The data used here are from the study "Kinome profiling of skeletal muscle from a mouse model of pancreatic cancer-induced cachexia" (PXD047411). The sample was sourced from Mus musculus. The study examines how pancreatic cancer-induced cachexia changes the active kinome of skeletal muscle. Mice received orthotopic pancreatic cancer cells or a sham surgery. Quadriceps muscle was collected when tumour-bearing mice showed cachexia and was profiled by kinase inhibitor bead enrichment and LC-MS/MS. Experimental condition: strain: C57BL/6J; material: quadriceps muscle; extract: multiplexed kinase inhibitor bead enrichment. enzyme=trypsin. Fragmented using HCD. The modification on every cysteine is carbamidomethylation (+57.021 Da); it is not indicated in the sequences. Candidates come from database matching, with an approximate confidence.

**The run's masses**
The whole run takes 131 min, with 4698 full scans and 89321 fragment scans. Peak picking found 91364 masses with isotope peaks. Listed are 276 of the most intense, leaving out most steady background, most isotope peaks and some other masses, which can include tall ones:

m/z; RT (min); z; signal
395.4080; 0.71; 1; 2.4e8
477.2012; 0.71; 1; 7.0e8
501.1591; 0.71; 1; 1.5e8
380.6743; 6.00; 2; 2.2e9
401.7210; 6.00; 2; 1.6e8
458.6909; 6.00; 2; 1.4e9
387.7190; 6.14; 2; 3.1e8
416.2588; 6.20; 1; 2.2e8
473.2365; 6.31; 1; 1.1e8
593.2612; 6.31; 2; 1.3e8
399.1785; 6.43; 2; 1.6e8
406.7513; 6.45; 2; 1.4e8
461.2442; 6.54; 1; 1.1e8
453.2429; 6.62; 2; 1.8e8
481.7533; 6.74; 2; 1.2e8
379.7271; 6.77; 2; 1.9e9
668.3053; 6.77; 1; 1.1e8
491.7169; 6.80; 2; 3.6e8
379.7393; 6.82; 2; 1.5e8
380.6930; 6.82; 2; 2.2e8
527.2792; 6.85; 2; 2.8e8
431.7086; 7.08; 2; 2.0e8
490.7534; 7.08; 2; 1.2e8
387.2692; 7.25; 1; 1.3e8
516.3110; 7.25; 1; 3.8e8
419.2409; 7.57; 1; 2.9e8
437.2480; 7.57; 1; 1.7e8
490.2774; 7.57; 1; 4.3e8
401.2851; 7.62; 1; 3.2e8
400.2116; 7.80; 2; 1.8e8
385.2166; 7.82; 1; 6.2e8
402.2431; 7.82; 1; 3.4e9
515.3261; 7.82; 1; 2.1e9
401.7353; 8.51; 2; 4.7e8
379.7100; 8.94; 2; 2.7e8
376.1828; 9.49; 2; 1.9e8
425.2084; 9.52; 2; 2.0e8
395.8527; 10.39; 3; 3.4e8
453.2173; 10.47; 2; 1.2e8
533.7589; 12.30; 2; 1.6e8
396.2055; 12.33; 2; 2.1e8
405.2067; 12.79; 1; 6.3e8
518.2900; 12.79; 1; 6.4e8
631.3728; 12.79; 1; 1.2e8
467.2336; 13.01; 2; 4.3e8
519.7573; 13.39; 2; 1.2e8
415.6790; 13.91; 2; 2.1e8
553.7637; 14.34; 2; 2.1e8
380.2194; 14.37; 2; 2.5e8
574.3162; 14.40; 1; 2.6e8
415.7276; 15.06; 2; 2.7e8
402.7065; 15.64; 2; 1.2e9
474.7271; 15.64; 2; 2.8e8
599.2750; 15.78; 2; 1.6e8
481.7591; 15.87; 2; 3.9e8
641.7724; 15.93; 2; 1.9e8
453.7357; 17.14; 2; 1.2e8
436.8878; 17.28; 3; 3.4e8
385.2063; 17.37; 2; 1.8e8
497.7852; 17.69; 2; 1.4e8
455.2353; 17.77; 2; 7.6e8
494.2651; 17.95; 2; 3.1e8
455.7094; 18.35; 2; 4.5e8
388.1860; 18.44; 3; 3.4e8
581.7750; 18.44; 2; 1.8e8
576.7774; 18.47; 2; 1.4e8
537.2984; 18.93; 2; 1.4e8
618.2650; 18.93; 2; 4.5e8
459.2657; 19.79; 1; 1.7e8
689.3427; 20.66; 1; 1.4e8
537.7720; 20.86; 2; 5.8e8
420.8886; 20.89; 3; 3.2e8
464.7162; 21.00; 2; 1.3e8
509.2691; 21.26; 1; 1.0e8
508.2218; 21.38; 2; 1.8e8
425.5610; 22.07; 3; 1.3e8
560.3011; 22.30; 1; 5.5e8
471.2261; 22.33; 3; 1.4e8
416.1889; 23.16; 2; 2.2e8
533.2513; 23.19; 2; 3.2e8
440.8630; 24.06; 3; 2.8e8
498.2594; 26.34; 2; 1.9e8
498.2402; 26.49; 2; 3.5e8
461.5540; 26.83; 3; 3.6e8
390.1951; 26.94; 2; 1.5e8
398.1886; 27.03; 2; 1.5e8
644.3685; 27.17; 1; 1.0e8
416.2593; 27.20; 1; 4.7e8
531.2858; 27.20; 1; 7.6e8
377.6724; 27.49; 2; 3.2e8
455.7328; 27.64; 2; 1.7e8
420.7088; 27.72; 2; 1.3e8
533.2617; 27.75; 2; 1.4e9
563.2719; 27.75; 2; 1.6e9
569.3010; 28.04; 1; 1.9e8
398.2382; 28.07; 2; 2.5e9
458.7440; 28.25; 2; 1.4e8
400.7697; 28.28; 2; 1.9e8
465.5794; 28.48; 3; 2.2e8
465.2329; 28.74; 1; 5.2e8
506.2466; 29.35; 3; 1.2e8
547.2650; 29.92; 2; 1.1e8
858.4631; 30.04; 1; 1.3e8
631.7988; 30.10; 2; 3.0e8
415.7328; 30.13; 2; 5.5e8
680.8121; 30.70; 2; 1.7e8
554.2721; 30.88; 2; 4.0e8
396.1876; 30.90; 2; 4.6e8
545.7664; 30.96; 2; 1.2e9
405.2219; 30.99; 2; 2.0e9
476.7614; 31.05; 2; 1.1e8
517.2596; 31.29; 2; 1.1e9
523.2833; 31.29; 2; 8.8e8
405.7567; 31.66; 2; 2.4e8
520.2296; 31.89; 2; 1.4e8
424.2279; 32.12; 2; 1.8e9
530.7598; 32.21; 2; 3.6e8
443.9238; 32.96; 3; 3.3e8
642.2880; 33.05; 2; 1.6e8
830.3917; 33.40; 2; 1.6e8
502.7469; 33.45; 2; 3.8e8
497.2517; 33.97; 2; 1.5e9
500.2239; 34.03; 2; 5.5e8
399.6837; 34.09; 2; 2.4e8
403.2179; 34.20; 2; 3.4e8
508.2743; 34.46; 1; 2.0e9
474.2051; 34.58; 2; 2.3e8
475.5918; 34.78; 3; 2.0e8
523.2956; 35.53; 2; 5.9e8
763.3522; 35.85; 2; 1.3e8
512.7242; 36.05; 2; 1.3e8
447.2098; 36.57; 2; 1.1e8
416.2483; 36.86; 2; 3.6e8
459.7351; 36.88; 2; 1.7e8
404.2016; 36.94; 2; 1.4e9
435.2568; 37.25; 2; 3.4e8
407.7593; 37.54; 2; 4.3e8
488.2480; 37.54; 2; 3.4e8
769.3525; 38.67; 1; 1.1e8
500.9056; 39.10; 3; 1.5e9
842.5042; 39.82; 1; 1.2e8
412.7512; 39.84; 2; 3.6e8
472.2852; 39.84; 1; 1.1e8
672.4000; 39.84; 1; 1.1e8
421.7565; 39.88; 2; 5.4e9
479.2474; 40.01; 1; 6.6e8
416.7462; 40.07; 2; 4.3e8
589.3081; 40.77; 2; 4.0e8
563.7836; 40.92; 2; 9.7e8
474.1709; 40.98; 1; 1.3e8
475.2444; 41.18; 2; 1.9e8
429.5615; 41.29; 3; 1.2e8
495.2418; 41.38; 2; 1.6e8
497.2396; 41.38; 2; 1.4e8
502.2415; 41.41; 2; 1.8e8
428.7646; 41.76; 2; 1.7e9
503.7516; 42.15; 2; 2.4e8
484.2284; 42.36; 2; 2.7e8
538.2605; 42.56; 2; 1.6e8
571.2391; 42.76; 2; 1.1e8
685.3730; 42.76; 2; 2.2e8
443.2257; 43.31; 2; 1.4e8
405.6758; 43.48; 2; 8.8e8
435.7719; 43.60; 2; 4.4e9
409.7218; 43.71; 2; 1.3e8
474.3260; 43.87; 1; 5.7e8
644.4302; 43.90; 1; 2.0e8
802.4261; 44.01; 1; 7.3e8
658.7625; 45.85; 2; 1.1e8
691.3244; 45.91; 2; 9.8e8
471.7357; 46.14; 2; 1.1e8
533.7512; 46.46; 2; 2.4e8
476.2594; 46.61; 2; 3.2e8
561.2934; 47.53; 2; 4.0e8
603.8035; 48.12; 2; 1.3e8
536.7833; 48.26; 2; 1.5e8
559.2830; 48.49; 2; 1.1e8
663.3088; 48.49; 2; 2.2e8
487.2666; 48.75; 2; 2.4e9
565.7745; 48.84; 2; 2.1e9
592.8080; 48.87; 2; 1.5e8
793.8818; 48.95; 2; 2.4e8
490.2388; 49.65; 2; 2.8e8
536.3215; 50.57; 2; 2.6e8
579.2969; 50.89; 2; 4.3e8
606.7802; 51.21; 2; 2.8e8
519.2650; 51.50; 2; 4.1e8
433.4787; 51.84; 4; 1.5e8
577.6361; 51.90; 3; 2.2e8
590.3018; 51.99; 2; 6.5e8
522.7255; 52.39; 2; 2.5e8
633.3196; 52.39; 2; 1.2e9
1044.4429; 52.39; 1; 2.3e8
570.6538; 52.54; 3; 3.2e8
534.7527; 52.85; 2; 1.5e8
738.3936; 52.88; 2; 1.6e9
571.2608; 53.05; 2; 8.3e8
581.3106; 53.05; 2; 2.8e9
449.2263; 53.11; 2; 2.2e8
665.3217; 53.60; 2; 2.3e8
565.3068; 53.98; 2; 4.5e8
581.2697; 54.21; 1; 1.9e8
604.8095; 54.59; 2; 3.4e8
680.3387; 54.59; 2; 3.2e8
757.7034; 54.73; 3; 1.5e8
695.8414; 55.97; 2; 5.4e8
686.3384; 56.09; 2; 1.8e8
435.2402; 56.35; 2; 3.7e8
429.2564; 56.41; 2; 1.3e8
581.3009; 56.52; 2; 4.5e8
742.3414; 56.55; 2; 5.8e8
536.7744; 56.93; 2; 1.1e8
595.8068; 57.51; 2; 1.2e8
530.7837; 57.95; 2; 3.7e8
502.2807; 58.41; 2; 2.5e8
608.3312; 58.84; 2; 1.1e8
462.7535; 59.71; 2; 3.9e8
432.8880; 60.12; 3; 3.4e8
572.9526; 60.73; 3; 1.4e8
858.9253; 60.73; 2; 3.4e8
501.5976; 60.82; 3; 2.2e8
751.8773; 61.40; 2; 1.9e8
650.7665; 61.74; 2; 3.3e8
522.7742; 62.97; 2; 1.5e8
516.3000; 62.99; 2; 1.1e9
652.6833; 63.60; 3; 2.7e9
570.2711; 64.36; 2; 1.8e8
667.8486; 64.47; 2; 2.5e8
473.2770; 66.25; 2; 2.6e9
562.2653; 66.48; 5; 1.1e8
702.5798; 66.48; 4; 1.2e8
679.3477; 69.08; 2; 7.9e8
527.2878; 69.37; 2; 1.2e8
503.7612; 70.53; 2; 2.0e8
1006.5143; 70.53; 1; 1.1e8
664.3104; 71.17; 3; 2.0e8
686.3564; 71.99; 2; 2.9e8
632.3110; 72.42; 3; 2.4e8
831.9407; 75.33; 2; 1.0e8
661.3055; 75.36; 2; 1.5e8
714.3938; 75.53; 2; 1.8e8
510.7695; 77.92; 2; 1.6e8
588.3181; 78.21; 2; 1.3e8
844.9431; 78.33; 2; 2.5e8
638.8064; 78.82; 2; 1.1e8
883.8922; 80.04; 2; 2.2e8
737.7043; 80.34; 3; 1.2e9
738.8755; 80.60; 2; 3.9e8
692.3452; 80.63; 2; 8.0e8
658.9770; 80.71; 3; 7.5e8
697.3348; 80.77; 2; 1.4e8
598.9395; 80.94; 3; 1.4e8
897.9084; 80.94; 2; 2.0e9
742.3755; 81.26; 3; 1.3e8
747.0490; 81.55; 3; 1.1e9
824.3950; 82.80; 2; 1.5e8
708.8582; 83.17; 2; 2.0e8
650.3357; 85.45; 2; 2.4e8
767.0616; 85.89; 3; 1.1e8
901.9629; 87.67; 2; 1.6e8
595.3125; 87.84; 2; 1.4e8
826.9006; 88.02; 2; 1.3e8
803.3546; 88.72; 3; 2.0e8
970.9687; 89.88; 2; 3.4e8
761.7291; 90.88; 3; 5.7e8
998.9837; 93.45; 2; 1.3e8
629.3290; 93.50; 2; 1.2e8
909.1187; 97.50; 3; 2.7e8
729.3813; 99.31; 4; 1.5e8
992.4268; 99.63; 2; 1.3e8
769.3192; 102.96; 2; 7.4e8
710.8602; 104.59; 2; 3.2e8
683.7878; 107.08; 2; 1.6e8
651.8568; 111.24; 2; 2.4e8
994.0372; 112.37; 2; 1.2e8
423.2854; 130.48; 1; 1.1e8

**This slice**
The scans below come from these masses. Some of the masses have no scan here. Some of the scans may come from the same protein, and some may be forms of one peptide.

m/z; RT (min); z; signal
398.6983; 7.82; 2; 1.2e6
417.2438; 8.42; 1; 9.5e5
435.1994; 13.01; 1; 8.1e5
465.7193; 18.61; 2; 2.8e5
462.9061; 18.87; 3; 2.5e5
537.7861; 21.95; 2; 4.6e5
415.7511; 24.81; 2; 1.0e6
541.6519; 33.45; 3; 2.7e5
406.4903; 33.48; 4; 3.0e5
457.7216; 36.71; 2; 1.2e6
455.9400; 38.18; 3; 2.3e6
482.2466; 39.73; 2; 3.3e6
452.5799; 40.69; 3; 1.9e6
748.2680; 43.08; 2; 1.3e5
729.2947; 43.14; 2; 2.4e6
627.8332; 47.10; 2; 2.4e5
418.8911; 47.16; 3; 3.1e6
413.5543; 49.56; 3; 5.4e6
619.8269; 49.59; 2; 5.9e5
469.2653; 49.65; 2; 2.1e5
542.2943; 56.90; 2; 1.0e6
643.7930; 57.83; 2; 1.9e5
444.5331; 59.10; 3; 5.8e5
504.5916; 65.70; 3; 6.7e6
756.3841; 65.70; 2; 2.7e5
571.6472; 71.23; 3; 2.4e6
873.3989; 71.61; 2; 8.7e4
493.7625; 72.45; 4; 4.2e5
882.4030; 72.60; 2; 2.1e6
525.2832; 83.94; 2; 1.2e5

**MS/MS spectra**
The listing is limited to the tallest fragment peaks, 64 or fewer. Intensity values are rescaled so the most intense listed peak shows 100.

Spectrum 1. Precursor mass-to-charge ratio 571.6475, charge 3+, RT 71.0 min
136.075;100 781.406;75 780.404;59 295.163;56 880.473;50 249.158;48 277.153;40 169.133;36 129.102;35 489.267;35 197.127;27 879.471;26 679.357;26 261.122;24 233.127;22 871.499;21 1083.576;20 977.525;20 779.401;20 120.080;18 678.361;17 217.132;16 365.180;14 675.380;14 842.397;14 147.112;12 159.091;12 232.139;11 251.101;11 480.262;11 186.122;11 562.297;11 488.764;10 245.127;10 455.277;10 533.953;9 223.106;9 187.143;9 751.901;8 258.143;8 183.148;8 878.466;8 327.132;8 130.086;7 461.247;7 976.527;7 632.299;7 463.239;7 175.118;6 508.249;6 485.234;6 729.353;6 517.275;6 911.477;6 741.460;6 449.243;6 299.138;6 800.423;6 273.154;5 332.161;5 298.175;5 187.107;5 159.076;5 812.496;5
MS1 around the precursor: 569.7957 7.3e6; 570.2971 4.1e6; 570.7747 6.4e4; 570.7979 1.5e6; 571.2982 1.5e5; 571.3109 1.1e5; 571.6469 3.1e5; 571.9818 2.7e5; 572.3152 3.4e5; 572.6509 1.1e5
What it could be:
1) IPFSGKPDPVITWQK 0.90
Protein: Titin (Ttn, A2ASS6)
Fragment ions: {"120.08": "imm(F)", "129.10": "y1-H2O", "130.09": "y1-NH3", "147.11": "y1", "159.09": "imm(W)", "183.15": "a2", "258.14": "y2-NH3", "461.25": "y3", "533.95": "y14+++", "562.30": "y4", "675.38": "y5", "678.36": "y12++", "751.90": "y13++", "800.42": "y14++", "871.50": "y7", "1083.58": "y9"}

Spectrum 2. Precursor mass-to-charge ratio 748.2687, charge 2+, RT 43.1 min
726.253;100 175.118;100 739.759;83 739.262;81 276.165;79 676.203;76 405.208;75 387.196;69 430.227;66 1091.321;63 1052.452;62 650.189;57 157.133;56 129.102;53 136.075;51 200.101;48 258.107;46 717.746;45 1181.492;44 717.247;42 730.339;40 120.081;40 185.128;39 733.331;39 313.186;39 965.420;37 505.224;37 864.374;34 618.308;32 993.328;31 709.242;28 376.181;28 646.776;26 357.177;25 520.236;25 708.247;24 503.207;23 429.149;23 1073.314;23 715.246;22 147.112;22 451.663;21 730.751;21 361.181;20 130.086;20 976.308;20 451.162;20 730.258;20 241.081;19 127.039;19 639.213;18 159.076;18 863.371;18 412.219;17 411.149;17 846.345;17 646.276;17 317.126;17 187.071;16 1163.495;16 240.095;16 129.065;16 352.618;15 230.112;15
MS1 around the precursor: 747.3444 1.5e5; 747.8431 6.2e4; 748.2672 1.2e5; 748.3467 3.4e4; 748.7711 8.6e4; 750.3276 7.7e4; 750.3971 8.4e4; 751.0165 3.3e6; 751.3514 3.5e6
What it could be:
1) AMNYDDEVDETR, carrying a potassium ion in place of a proton (+37.956 Da) at an undetermined site 0.90
Protein: Titin (Ttn, A2ASS6)
Fragment ions: {"136.08": "imm(Y)", "175.12": "y1", "276.17": "y2", "317.13": "b3", "387.20": "y3-H2O", "405.21": "y3", "503.21": "y4-NH3", "520.24": "y4", "730.34": "y6-H2O", "739.26": "prec-H2O++", "739.76": "prec-NH3++", "846.35": "y7-NH3", "863.37": "y7", "976.31": "b8"}

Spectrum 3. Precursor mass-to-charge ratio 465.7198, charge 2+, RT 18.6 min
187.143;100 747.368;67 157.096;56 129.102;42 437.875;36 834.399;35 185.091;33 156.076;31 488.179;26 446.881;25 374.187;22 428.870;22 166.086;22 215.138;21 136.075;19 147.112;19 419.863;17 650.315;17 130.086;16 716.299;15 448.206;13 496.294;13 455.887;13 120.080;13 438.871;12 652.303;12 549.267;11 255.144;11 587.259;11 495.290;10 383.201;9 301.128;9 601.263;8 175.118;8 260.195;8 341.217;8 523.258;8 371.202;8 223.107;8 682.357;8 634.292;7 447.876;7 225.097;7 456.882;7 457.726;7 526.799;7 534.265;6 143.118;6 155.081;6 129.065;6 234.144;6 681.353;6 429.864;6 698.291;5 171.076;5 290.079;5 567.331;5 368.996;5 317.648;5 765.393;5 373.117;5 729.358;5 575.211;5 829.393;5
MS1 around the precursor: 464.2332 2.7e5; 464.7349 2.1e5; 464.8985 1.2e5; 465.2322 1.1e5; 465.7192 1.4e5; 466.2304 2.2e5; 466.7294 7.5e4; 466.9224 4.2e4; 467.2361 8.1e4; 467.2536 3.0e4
What it could be:
1) TLEGM(ox)GAVH 0.90
Protein: Titin (Ttn, A2ASS6)
Fragment ions: {"156.08": "y1", "187.14": "a2", "215.14": "b2", "255.14": "y2", "383.20": "y4", "523.26": "y6-CH4SO", "587.26": "y6", "652.30": "y7-CH4SO", "698.29": "y7-H2O", "716.30": "y7"}

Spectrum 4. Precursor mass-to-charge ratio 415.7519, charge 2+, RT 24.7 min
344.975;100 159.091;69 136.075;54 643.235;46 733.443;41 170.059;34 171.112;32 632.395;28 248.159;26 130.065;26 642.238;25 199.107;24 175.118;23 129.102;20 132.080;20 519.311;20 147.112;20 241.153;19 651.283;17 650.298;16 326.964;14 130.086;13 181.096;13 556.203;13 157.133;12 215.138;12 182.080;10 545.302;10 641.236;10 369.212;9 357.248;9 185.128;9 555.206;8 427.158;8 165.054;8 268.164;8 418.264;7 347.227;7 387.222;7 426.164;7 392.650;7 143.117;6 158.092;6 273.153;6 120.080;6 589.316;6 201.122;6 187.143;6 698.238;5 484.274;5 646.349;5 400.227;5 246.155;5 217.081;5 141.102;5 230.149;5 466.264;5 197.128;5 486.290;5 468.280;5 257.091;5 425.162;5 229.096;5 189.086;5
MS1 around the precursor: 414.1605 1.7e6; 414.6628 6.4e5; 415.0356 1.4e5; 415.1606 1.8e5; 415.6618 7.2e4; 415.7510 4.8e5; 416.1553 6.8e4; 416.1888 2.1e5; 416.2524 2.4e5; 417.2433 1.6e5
What it could be:
1) PTITAVTK 0.99
Protein: Titin (Ttn, A2ASS6)
Fragment ions: {"129.10": "y1-H2O", "130.09": "y1-NH3", "147.11": "y1", "171.11": "a2", "181.10": "b2-H2O", "199.11": "b2", "201.12": "y4-NH3++", "230.15": "y2-H2O", "248.16": "y2", "347.23": "y3", "387.22": "internal-TITA", "418.26": "y4", "466.26": "b5-H2O", "484.27": "b5", "519.31": "y5", "632.40": "y6", "733.44": "y7"}

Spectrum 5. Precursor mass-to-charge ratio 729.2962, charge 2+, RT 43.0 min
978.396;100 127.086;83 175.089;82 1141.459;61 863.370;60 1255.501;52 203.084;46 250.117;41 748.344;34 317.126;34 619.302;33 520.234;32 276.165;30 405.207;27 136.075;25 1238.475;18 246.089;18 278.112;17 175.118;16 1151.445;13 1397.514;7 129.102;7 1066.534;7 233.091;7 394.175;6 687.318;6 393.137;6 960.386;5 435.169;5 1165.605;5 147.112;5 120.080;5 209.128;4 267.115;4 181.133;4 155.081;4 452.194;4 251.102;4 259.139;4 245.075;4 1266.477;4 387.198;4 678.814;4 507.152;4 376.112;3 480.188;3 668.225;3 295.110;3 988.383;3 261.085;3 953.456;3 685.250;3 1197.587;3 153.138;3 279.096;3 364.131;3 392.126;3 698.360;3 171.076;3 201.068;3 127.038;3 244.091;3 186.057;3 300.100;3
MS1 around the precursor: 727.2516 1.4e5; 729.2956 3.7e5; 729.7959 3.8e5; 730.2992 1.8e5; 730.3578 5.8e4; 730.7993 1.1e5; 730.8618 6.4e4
Compared with scan 2, this peptide measures about 37.94 Da lighter. The peaks in common include scan 2's b3, y1, y2, y3, y4 and y7.
What it could be:
1) AMNYDDEVDETR 0.99
Protein: Titin (Ttn, A2ASS6)
Fragment ions: {"136.08": "imm(Y)", "175.09": "a2", "175.12": "y1", "203.08": "b2", "245.08": "internal-DE", "246.09": "internal-MN", "250.12": "internal-NY-CO", "251.10": "internal-YD-CO", "259.14": "y2-NH3", "276.17": "y2", "278.11": "internal-NY", "279.10": "internal-YD", "300.10": "b3-NH3", "317.13": "b3", "387.20": "y3-H2O", "393.14": "internal-NYD", "405.21": "y3", "452.19": "a4", "480.19": "b4", "520.23": "y4", "619.30": "y5", "748.34": "y6", "863.37": "y7", "960.39": "y8-H2O", "978.40": "y8", "1141.46": "y9", "1238.48": "y10-NH3", "1255.50": "y10"}

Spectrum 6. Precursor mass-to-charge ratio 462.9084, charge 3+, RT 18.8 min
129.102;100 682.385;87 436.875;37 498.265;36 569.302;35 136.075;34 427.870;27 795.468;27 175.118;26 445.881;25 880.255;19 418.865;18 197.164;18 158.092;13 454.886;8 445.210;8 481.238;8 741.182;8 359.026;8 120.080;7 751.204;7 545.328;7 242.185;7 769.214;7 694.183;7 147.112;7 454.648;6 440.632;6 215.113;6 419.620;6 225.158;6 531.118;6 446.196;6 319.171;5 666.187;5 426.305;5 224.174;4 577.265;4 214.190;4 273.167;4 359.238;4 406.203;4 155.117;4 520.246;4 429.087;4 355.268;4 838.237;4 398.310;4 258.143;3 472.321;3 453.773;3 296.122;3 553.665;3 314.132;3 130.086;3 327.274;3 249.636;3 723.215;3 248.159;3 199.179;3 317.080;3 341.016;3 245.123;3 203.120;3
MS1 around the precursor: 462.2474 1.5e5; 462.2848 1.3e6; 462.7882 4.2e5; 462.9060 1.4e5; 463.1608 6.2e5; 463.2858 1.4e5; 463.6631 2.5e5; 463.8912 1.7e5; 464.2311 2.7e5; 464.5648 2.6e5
What it could be:
1) SKPSEPSEPTVTK 0.30
2) anything else 0.70
Protein: Titin (Ttn, A2ASS6), if the peptide is right
Fragment ions: {"129.10": "y1-H2O", "130.09": "y1-NH3", "147.11": "y1", "248.16": "y2", "273.17": "y5++", "545.33": "y5"}

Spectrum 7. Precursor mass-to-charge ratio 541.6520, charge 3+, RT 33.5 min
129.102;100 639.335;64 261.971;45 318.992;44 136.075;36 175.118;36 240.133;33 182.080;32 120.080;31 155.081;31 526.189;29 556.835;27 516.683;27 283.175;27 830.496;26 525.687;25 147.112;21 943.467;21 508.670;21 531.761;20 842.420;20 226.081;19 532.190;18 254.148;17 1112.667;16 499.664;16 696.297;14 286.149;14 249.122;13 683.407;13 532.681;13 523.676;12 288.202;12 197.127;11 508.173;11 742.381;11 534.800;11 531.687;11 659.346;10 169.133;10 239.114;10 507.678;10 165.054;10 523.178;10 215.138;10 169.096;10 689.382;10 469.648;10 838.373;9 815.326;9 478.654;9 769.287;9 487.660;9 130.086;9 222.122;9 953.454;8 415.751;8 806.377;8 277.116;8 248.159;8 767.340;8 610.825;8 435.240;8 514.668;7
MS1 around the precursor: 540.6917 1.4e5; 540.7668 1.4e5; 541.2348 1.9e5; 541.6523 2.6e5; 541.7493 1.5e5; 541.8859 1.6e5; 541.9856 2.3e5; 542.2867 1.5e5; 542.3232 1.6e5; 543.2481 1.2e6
What it could be:
1) EKPGVPGKPTITAVTK 0.90
Protein: Titin (Ttn, A2ASS6)
Fragment ions: {"129.10": "y1-H2O", "130.09": "y1-NH3", "147.11": "y1", "169.10": "b3-H2O++", "240.13": "b2-H2O", "248.16": "y2", "415.75": "y8++", "556.84": "y11++", "683.41": "y14++", "830.50": "y8", "1112.67": "y11"}

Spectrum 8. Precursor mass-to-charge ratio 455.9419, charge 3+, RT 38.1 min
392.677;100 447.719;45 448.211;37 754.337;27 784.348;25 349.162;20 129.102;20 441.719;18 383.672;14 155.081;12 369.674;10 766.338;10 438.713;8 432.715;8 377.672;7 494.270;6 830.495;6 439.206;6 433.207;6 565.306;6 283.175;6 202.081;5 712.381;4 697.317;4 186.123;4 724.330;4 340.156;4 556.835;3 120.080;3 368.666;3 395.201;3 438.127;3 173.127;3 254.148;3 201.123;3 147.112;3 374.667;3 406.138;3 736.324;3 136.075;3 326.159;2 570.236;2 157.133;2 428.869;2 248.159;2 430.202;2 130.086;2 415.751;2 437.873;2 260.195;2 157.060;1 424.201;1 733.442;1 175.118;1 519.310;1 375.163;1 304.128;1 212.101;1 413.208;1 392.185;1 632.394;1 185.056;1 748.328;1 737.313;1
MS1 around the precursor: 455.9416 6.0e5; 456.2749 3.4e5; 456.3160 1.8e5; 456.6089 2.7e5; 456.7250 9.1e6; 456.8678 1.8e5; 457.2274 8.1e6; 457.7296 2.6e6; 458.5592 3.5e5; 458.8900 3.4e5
Relative to scan 7, the neutral mass is about 257.13 Da lighter. Recurring here: that scan's y1, y2, y8, y8++ and y11++.
What it could be:
1) PGVPGKPTITAVTK 0.90
Protein: Titin (Ttn, A2ASS6)
Fragment ions: {"129.10": "y1-H2O", "130.09": "y1-NH3", "147.11": "y1", "155.08": "b2", "201.12": "y4-NH3++", "248.16": "y2", "254.15": "b3", "415.75": "y8++", "519.31": "y5", "556.84": "y11++", "632.39": "y6", "733.44": "y7", "830.50": "y8"}

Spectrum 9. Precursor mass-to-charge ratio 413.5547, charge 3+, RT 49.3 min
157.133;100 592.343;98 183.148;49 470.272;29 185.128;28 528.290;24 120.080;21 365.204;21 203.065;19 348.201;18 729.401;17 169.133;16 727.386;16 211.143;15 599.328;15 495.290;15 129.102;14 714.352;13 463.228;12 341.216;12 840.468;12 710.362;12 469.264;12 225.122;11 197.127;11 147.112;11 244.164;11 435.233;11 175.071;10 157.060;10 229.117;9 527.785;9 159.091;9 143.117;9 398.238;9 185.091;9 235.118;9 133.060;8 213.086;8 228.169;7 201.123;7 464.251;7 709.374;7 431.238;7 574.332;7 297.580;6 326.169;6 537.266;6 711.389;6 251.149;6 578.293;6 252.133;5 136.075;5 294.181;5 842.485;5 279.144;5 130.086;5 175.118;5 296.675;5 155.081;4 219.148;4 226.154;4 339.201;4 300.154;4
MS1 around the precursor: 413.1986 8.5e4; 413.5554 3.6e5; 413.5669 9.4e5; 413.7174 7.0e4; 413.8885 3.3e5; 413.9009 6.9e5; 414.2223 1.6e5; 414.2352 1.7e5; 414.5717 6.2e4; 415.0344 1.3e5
What it could be:
1) SDVPIQAPHFK 0.99
Protein: Titin (Ttn, A2ASS6)
Fragment ions: {"120.08": "imm(F)", "129.10": "y1-H2O", "130.09": "y1-NH3", "147.11": "y1", "175.07": "a2", "203.07": "b2", "294.18": "y2", "431.24": "y3", "469.26": "y8++", "528.29": "y4", "599.33": "y5", "710.36": "y6-NH3", "727.39": "y6", "840.47": "y7"}
Another precursor seems to contribute: ALDPLHPPGPPK, charge 3, m/z 413.57; its peaks: b2 185.13, y2 244.16, b3 300.15, y3 341.22, y4 398.24, y5 495.29, y6 592.34, y7 729.40, y8 842.49

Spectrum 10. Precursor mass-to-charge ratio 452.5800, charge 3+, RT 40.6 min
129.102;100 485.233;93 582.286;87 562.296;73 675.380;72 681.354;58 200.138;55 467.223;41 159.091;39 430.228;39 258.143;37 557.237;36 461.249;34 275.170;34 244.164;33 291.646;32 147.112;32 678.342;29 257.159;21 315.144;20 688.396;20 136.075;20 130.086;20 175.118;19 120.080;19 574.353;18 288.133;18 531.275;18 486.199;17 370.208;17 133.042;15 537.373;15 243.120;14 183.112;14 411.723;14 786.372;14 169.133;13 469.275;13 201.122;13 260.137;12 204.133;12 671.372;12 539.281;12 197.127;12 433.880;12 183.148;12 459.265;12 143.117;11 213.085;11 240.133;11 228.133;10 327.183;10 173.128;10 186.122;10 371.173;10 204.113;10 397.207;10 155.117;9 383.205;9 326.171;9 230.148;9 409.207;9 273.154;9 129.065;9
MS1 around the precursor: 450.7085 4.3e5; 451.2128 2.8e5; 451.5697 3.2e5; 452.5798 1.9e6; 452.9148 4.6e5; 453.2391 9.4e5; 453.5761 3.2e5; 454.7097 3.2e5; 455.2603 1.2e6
Compared with scan 1, the neutral mass is about 357.20 Da lighter. Shared peaks include that scan's y1, y3, y4 and y5.
What it could be:
1) SGKPDPVITWQK 0.99
Protein: Titin (Ttn, A2ASS6)
Fragment ions: {"129.10": "y1-H2O", "130.09": "y1-NH3", "147.11": "y1", "159.09": "imm(W)", "169.13": "internal-PV-CO", "186.12": "internal-GK", "197.13": "internal-PV", "213.09": "internal-PD", "243.12": "b5++", "257.16": "y2-H2O", "258.14": "y2-NH3", "260.14": "internal-TW-CO", "273.15": "b3", "275.17": "y2", "288.13": "internal-TW", "291.65": "b6++", "315.14": "internal-WQ", "370.21": "b4", "409.21": "internal-PDPV", "461.25": "y3", "467.22": "b5-H2O", "485.23": "b5", "562.30": "y4", "582.29": "b6", "675.38": "y5", "681.35": "b7"}

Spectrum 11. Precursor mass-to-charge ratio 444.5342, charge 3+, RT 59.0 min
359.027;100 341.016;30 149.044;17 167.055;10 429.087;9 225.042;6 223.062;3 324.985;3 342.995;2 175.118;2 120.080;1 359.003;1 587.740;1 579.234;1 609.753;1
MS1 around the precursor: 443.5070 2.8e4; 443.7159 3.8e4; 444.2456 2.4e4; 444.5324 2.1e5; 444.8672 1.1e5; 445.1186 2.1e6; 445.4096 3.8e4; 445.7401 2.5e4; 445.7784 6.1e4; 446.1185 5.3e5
What it could be:
1) INTSAFELNER, carrying a calcium ion in place of two protons (+37.947 Da) at an undetermined site 0.30
2) anything else 0.70
Protein: Titin (Ttn, A2ASS6), if the peptide is right
Fragment ions: {"120.08": "imm(F)", "175.12": "y1", "609.75": "y10++"}

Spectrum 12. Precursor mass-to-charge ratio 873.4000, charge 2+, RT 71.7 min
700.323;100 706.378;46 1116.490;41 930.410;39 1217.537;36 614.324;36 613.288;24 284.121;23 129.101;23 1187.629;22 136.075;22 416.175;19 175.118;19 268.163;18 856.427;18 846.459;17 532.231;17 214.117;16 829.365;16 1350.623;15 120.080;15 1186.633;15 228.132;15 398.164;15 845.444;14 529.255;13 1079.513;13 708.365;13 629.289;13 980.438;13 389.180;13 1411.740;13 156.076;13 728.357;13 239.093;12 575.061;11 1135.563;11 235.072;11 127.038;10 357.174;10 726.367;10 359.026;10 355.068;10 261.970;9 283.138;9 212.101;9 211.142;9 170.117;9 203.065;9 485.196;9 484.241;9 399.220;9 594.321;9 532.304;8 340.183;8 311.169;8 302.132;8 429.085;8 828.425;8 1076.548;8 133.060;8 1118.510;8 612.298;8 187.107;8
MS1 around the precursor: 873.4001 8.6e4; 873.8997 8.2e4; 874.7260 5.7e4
What it could be:
1) DSVNLTWTEPASD(-h2o)GGSK 0.55
2) DSVNLTWTEPASDGGS(-h2o)K 0.15
3) DSVNLTWTEPAS(-h2o)DGGSK 0.15
Protein: Titin (Ttn, A2ASS6)
Fragment ions for the first candidate: {"129.10": "y1-H2O", "203.07": "b2", "284.12": "b3-H2O", "302.13": "b3", "389.18": "internal-TWT", "398.16": "b4-H2O", "416.18": "b4", "529.26": "b5", "532.23": "y6", "612.30": "b6-H2O", "700.32": "y8", "829.37": "y9", "930.41": "y10", "1116.49": "y11", "1217.54": "y12"}

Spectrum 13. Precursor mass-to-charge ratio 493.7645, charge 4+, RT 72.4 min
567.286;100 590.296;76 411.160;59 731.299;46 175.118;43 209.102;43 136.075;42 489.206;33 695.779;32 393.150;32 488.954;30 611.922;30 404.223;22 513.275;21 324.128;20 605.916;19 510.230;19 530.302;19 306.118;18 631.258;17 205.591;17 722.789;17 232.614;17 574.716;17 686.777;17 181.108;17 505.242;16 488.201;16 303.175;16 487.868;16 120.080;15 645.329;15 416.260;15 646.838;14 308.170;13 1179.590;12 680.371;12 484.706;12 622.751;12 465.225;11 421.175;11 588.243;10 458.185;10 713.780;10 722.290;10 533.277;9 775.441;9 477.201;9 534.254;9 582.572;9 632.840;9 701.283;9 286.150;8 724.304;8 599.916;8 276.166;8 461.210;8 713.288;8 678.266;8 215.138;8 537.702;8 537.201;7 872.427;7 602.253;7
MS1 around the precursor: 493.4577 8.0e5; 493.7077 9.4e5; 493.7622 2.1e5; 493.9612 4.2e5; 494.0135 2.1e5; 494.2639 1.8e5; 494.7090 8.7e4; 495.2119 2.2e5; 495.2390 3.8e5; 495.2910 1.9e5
What it could be:
1) IGHFDIRPENIIYQTR 0.99
Protein: Titin (Ttn, A2ASS6)
Fragment ions: {"120.08": "imm(F)", "136.08": "imm(Y)", "175.12": "y1", "276.17": "y2", "308.17": "b3", "404.22": "y3", "533.28": "b9++", "567.29": "y4", "590.30": "b10++", "646.84": "b11++", "680.37": "y5", "775.44": "y6-H2O", "1179.59": "b10"}

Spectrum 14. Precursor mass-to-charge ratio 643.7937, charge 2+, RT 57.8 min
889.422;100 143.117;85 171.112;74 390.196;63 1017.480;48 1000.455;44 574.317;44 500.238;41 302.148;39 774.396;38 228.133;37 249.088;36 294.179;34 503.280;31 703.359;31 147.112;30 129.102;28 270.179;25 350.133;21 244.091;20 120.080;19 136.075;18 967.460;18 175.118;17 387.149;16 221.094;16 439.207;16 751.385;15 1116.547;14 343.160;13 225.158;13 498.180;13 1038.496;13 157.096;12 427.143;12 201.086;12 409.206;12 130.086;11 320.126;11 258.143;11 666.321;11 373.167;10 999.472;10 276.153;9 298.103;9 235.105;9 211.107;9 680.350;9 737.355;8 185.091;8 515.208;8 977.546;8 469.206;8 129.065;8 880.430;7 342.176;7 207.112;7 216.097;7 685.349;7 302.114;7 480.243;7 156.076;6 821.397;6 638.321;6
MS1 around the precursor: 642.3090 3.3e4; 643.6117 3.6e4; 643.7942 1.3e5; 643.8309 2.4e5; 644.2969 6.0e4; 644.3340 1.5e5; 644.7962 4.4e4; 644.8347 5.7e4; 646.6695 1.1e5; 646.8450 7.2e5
What it could be:
1) M(ox)TASEALQHPW 0.90
Protein: Titin (Ttn, A2ASS6)
Fragment ions: {"185.09": "b2-CH4SO", "221.09": "a2", "249.09": "b2", "302.11": "b3-H2O", "302.15": "y2", "320.13": "b3", "343.16": "b4-CH4SO", "439.21": "y3", "680.35": "y5", "751.39": "y6", "880.43": "y7", "967.46": "y8", "1038.50": "y9"}

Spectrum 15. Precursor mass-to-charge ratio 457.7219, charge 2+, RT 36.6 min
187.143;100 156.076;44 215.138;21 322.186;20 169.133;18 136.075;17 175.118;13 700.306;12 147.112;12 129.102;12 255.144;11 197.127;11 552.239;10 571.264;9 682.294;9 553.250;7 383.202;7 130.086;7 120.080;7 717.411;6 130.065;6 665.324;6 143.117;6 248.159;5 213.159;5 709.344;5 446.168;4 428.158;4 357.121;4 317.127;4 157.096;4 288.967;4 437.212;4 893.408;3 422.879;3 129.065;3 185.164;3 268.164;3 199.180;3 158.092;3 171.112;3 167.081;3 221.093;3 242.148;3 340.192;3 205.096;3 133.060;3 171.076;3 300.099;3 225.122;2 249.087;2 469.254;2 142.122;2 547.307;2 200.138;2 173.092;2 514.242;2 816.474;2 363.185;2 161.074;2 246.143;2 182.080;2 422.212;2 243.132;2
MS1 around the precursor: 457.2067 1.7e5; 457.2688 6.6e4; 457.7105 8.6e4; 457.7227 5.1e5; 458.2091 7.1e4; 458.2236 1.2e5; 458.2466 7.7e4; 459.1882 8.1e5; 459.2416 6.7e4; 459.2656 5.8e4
Relative to scan 3, the neutral mass is about 16.00 Da lighter. The peaks in common include scan 3's b2, y1, y2 and y4. Shifted by that mass: scan 3's y6 to 571.26, y7 to 700.31.
What it could be:
1) TLEGMGAVH 0.99
Protein: Titin (Ttn, A2ASS6)
Fragment ions: {"129.07": "internal-GA", "143.12": "internal-AV-CO", "156.08": "y1", "171.11": "internal-AV", "187.14": "a2", "197.13": "b2-H2O", "215.14": "b2", "225.12": "internal-LE-H2O", "243.13": "internal-LE", "255.14": "y2", "317.13": "internal-GMGA", "383.20": "y4", "514.24": "y5", "571.26": "y6", "682.29": "y7-H2O", "700.31": "y7"}

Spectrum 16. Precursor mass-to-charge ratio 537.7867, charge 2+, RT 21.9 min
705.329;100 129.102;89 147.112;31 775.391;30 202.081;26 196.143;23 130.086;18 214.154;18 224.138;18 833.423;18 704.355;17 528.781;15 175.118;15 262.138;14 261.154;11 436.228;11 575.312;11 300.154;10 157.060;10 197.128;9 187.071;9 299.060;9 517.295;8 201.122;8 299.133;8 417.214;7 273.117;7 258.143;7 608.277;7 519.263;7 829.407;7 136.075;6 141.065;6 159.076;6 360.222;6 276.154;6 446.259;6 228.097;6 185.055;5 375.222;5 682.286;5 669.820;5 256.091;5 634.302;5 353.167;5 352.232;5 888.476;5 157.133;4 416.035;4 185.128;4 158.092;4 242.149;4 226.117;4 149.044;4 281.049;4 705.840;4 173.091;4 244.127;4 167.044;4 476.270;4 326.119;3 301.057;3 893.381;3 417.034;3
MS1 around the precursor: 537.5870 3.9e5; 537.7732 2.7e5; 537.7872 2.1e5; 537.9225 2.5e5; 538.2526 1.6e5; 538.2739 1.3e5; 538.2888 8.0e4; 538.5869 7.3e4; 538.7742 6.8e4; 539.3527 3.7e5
What it could be:
1) QLKPGDNFR 0.99
Protein: Titin (Ttn, A2ASS6)
Fragment ions: {"158.09": "y1-NH3", "175.12": "y1", "214.15": "a2", "224.14": "b2-H2O", "242.15": "b2", "352.23": "b3-H2O", "353.17": "y6++", "417.21": "y7++", "436.23": "y3", "528.78": "prec-H2O++", "608.28": "y5", "705.33": "y6", "833.42": "y7"}
Another precursor seems to contribute: ADIAESQVNK, charge 2, m/z 537.77; its peaks: y1 147.11, b2 187.07, y2 261.15, b3 300.15, y3 360.22, y5 575.31, y6 704.36, y7 775.39, y8 888.48

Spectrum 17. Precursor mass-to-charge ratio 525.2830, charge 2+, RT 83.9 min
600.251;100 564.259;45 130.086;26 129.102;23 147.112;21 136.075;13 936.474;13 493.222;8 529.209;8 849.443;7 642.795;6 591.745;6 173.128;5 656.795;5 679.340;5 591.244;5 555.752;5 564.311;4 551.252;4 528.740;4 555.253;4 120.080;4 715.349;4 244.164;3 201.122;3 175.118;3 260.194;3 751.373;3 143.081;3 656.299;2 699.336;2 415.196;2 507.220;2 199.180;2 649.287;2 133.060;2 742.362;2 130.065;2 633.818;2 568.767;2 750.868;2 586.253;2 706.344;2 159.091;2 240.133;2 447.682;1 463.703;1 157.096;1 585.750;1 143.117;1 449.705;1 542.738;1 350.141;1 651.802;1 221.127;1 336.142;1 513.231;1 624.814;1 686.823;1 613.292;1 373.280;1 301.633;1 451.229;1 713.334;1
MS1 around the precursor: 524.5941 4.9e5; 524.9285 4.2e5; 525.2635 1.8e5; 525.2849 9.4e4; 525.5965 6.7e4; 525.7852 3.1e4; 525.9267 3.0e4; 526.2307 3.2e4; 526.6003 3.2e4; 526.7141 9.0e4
What it could be:
1) ISGLDIFER 0.90
Protein: Titin (Ttn, A2ASS6)
Fragment ions: {"120.08": "imm(F)", "173.13": "a2", "175.12": "y1", "201.12": "b2", "240.13": "b3-H2O", "451.23": "y3", "564.31": "y4", "679.34": "y5", "849.44": "y7", "936.47": "y8"}

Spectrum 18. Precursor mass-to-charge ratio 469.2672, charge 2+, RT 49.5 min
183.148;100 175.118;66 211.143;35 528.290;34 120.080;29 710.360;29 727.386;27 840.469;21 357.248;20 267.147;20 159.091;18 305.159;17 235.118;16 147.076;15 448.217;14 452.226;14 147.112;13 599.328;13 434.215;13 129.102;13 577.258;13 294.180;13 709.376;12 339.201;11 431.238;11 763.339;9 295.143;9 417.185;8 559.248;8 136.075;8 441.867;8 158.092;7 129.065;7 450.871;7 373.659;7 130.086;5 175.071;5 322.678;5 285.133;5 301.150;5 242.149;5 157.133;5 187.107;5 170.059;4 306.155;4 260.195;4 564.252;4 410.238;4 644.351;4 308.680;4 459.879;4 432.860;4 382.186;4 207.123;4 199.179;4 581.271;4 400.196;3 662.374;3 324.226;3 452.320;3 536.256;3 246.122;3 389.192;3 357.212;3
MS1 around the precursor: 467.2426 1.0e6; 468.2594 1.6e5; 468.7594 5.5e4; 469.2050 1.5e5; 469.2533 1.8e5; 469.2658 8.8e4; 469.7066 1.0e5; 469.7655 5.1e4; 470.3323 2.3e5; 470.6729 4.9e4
Against scan 9, this peptide measures about 301.12 Da lighter. Shared peaks include scan 9's y1, y2, y3, y4, y5, y6 and y7.
What it could be:
1) PIQAPHFK 0.99
Protein: Titin (Ttn, A2ASS6)
Fragment ions: {"120.08": "imm(F)", "129.10": "y1-H2O", "130.09": "y1-NH3", "147.11": "y1", "183.15": "a2", "207.12": "internal-PH-CO", "211.14": "b2", "235.12": "internal-PH", "242.15": "internal-IQ", "285.13": "internal-HF", "294.18": "y2", "306.16": "internal-APH", "322.68": "b6++", "339.20": "b3", "382.19": "internal-PHF", "410.24": "b4", "431.24": "y3", "434.22": "internal-QAPH", "528.29": "y4", "599.33": "y5", "644.35": "b6", "710.36": "y6-NH3", "727.39": "y6", "840.47": "y7"}

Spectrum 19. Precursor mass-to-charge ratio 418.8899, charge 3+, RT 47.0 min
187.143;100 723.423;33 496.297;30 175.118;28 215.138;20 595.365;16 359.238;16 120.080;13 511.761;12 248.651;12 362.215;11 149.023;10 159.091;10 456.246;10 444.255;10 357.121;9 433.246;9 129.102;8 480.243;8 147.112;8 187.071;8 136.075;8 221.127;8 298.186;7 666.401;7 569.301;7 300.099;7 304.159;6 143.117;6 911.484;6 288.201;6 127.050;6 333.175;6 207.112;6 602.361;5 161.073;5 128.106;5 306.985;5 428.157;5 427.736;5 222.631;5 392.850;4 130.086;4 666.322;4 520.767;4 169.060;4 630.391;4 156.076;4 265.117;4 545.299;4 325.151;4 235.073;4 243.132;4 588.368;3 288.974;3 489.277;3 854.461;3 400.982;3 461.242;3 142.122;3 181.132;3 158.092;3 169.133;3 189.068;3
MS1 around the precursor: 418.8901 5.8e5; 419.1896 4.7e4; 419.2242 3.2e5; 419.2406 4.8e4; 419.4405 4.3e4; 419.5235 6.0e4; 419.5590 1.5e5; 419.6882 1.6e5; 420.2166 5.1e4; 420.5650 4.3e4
Compared with scan 15, this peptide measures about 340.22 Da heavier. The peaks in common include scan 15's b2. Moved by the same mass: that scan's y1 to 496.30 (y4 here), y2 to 595.37 (y5 here), y4 to 723.42 (y7 here), y5 to 854.46 (y8 here), y6 to 911.48 (y9 here).
What it could be:
1) TLEGMGAVHALR 0.99
Protein: Titin (Ttn, A2ASS6)
Fragment ions: {"158.09": "y1-NH3", "161.07": "internal-GM-CO", "169.06": "internal-EG-H2O", "175.12": "y1", "187.07": "internal-EG", "187.14": "a2", "189.07": "internal-GM", "215.14": "b2", "243.13": "internal-LE", "248.65": "y4++", "288.20": "y2", "298.19": "y5++", "359.24": "y3", "362.22": "y7++", "427.74": "y8++", "456.25": "y9++", "496.30": "y4", "511.76": "y10-H2O++", "520.77": "y10++", "595.37": "y5", "666.40": "y6", "723.42": "y7", "854.46": "y8", "911.48": "y9"}

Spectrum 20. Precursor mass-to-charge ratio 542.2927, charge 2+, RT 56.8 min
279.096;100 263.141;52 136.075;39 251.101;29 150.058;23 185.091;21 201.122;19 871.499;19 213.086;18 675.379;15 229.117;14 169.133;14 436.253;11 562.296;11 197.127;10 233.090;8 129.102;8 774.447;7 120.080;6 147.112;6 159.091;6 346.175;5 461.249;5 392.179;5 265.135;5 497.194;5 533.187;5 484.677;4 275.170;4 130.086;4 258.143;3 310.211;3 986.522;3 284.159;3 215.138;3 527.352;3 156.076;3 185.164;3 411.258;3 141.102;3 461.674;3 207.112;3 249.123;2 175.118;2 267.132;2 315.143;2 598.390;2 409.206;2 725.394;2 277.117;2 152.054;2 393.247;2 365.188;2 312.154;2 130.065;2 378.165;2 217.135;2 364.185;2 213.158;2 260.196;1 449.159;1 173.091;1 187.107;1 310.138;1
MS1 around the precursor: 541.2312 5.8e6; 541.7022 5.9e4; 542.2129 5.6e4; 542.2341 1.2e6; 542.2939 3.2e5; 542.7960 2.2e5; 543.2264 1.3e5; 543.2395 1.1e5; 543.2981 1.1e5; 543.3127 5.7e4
Relative to scan 10, this peptide measures about 272.15 Da lighter. Shared peaks include scan 10's y1, y2, y3, y4 and y5. Moved by the same mass: scan 10's b5 to 213.09 (b2 here), b6 to 310.14 (b3 here), b7 to 409.21 (b4 here).
What it could be:
1) PDPVITWQK 0.99
Protein: Titin (Ttn, A2ASS6)
Fragment ions: {"129.10": "y1-H2O", "130.09": "y1-NH3", "147.11": "y1", "159.09": "imm(W)", "185.09": "a2", "213.09": "b2", "258.14": "y2-NH3", "275.17": "y2", "310.14": "b3", "310.21": "internal-PVI", "312.15": "internal-DPV", "409.21": "b4", "411.26": "internal-PVIT", "436.25": "y7++", "461.25": "y3", "562.30": "y4", "675.38": "y5", "725.39": "internal-PVITWQ", "774.45": "y6", "871.50": "y7", "986.52": "y8"}

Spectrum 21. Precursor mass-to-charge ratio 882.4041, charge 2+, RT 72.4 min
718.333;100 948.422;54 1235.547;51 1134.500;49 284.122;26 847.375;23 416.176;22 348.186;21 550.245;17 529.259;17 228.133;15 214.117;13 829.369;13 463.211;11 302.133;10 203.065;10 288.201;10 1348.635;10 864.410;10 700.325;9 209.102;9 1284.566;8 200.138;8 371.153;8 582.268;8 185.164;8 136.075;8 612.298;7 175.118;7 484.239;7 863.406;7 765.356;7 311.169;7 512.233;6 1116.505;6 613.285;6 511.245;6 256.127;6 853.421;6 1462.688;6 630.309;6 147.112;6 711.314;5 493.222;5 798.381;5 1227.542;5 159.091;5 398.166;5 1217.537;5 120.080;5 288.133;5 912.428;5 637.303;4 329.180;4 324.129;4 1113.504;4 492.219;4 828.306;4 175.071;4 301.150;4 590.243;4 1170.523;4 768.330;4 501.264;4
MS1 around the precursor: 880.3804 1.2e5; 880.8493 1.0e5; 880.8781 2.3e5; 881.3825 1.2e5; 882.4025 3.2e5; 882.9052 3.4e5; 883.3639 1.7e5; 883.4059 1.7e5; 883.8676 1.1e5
What it could be:
1) DSVNLTWTEPASDGGSK 0.99
Protein: Titin (Ttn, A2ASS6)
Fragment ions: {"147.11": "y1", "159.09": "imm(W)", "175.07": "a2", "200.14": "internal-NL-CO", "203.07": "b2", "214.12": "internal-VN", "228.13": "internal-NL", "256.13": "internal-PAS", "284.12": "b3-H2O", "288.13": "internal-TW", "301.15": "internal-SVN", "302.13": "b3", "311.17": "internal-NLT-H2O", "329.18": "internal-NLT", "348.19": "y4", "371.15": "internal-PASD", "398.17": "b4-H2O", "416.18": "b4", "463.21": "y5", "501.26": "a5", "511.25": "b5-H2O", "512.23": "b5-NH3", "529.26": "b5", "550.25": "y6", "612.30": "b6-H2O", "613.29": "b6-NH3", "630.31": "b6", "700.33": "y8-H2O", "718.33": "y8", "798.38": "b7-H2O", "829.37": "y9-H2O", "847.38": "y9", "948.42": "y10", "1134.50": "y11", "1217.54": "y12-H2O", "1235.55": "y12", "1284.57": "b12-NH3", "1348.64": "y13"}
Another precursor seems to contribute: FSSCGGGGGSFGAGGGFGSR, charge 2, m/z 883.37; its peaks: y1 175.12, y7 637.30, y9 765.36, y10 912.43, y13 1113.50, y14 1170.52, y15 1227.54

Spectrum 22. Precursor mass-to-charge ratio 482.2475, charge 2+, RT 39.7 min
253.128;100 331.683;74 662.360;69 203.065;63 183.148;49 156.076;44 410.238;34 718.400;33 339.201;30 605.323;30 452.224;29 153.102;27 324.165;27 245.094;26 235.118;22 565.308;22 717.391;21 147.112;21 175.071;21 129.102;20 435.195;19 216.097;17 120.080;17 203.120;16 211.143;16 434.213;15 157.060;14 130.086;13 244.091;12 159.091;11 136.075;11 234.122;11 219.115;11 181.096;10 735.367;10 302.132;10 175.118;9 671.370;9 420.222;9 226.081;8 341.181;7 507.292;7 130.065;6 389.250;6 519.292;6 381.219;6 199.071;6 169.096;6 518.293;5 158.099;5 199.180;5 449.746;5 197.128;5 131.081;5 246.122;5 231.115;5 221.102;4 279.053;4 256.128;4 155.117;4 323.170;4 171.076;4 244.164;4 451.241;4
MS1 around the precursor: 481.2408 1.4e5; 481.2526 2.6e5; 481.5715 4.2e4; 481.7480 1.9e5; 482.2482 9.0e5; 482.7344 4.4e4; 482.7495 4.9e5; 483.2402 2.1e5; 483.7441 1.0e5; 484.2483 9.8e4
Compared with scan 9, the neutral mass is about 275.16 Da lighter. Recurring here: scan 9's b2. Moved by the same mass: scan 9's y3 to 156.08 (y1 here), y4 to 253.13 (y2 here), y5 to 324.17 (y3 here), y6 to 452.22 (y4 here), y7 to 565.31 (y5 here).
What it could be:
1) SDVPIQAPH 0.99
Protein: Titin (Ttn, A2ASS6)
Fragment ions: {"156.08": "y1", "169.10": "internal-AP", "175.07": "a2", "183.15": "internal-PI-CO", "197.13": "internal-VP", "203.07": "b2", "211.14": "internal-PI", "235.12": "y2-H2O", "253.13": "y2", "302.13": "b3", "323.17": "y6-NH3++", "324.17": "y3", "331.68": "y6++", "339.20": "internal-PIQ", "381.22": "y7++", "410.24": "internal-PIQA", "434.21": "y4-H2O", "435.20": "y4-NH3", "452.22": "y4", "507.29": "internal-PIQAP", "565.31": "y5", "662.36": "y6"}

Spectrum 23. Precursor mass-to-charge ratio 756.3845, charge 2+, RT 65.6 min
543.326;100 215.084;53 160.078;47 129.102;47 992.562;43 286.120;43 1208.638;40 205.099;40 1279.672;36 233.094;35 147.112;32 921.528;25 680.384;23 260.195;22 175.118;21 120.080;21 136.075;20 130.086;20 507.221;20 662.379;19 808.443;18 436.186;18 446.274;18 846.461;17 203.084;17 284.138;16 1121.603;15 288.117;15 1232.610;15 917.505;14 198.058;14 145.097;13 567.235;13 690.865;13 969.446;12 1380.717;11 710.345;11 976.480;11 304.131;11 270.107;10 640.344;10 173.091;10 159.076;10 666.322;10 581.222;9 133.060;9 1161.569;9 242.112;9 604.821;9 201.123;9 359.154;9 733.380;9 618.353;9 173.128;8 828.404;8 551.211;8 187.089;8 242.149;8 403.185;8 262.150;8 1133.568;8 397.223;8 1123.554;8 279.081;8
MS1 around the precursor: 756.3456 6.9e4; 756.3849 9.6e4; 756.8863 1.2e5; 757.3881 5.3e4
What it could be:
1) MTASEALQHPWLK 0.99
Protein: Titin (Ttn, A2ASS6)
Fragment ions: {"129.10": "y1-H2O", "130.09": "y1-NH3", "145.10": "internal-TA-CO", "147.11": "y1", "159.08": "internal-AS", "173.09": "internal-TA", "205.10": "a2", "215.08": "b2-H2O", "233.09": "b2", "242.15": "internal-LQ", "260.20": "y2", "270.11": "internal-ASE-H2O", "284.14": "internal-PW", "286.12": "b3-H2O", "288.12": "internal-ASE", "304.13": "b3", "359.15": "internal-ASEA", "397.22": "internal-PWL", "446.27": "y3", "543.33": "y4", "604.82": "y10++", "640.34": "y11++", "680.38": "y5", "690.87": "y12++", "808.44": "y6", "921.53": "y7", "969.45": "b9", "992.56": "y8", "1121.60": "y9", "1208.64": "y10", "1279.67": "y11", "1380.72": "y12"}
Another precursor seems to contribute: M(ox)MADEALDSGLVSR, charge 2, m/z 755.85; its peaks: y1 175.12, y2 262.15, b2 279.08, y6 618.35, y7 733.38, y8 846.46, y9 917.51, y11 1161.57, y12 1232.61

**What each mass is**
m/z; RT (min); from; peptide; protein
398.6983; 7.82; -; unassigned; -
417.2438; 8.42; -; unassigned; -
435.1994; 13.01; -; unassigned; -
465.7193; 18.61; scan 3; TLEGM(ox)GAVH; Ttn
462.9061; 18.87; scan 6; SKPSEPSEPTVTK (only a guess); Ttn, if the peptide is right
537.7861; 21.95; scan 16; QLKPGDNFR; Ttn
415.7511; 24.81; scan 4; PTITAVTK; Ttn
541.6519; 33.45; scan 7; EKPGVPGKPTITAVTK; Ttn
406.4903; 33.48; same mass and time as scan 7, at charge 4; EKPGVPGKPTITAVTK; Ttn
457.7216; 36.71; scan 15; TLEGMGAVH; Ttn
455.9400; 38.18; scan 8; PGVPGKPTITAVTK; Ttn
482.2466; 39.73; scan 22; SDVPIQAPH; Ttn
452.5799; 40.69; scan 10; SGKPDPVITWQK; Ttn
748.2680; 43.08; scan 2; AMNYDDEVDETR and a potassium ion in place of a proton (+37.956 Da), position not fixed by the fragments; Ttn
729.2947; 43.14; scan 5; AMNYDDEVDETR; Ttn
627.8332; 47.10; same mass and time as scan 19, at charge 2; TLEGMGAVHALR; Ttn
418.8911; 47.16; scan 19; TLEGMGAVHALR; Ttn
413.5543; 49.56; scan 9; SDVPIQAPHFK; Ttn
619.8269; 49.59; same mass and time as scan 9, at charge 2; SDVPIQAPHFK; Ttn
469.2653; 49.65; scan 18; PIQAPHFK; Ttn
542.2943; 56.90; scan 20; PDPVITWQK; Ttn
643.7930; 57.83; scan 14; M(ox)TASEALQHPW; Ttn
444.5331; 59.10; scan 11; INTSAFELNER with a calcium ion in place of two protons (+37.947 Da) (unlocalised) (only a guess); Ttn, if the peptide is right
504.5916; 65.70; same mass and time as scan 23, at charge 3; MTASEALQHPWLK; Ttn
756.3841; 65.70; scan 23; MTASEALQHPWLK; Ttn
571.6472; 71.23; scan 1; IPFSGKPDPVITWQK; Ttn
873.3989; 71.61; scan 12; DSVNLTWTEPASD(-h2o)GGSK (site uncertain); Ttn
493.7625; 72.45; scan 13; IGHFDIRPENIIYQTR; Ttn
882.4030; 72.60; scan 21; DSVNLTWTEPASDGGSK; Ttn
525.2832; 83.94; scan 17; ISGLDIFER; Ttn

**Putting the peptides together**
- Scans 1, 2, 3, 4, 5, 7, 8, 9, 10, 12, 13, 14, 15, 16, 17, 18, 19, 20, 21, 22 and 23: 18 peptides of Titin (Ttn, A2ASS6). These scans cover residues 32612-32627, 32710-32720, 32819-32830, 32838-32852, 32925-32941, 33010-33021, 33116-33124, 33156-33171, 33186-33194 and 33283-33295 of its 35213 residues. Scans 6 and 11 may belong here too.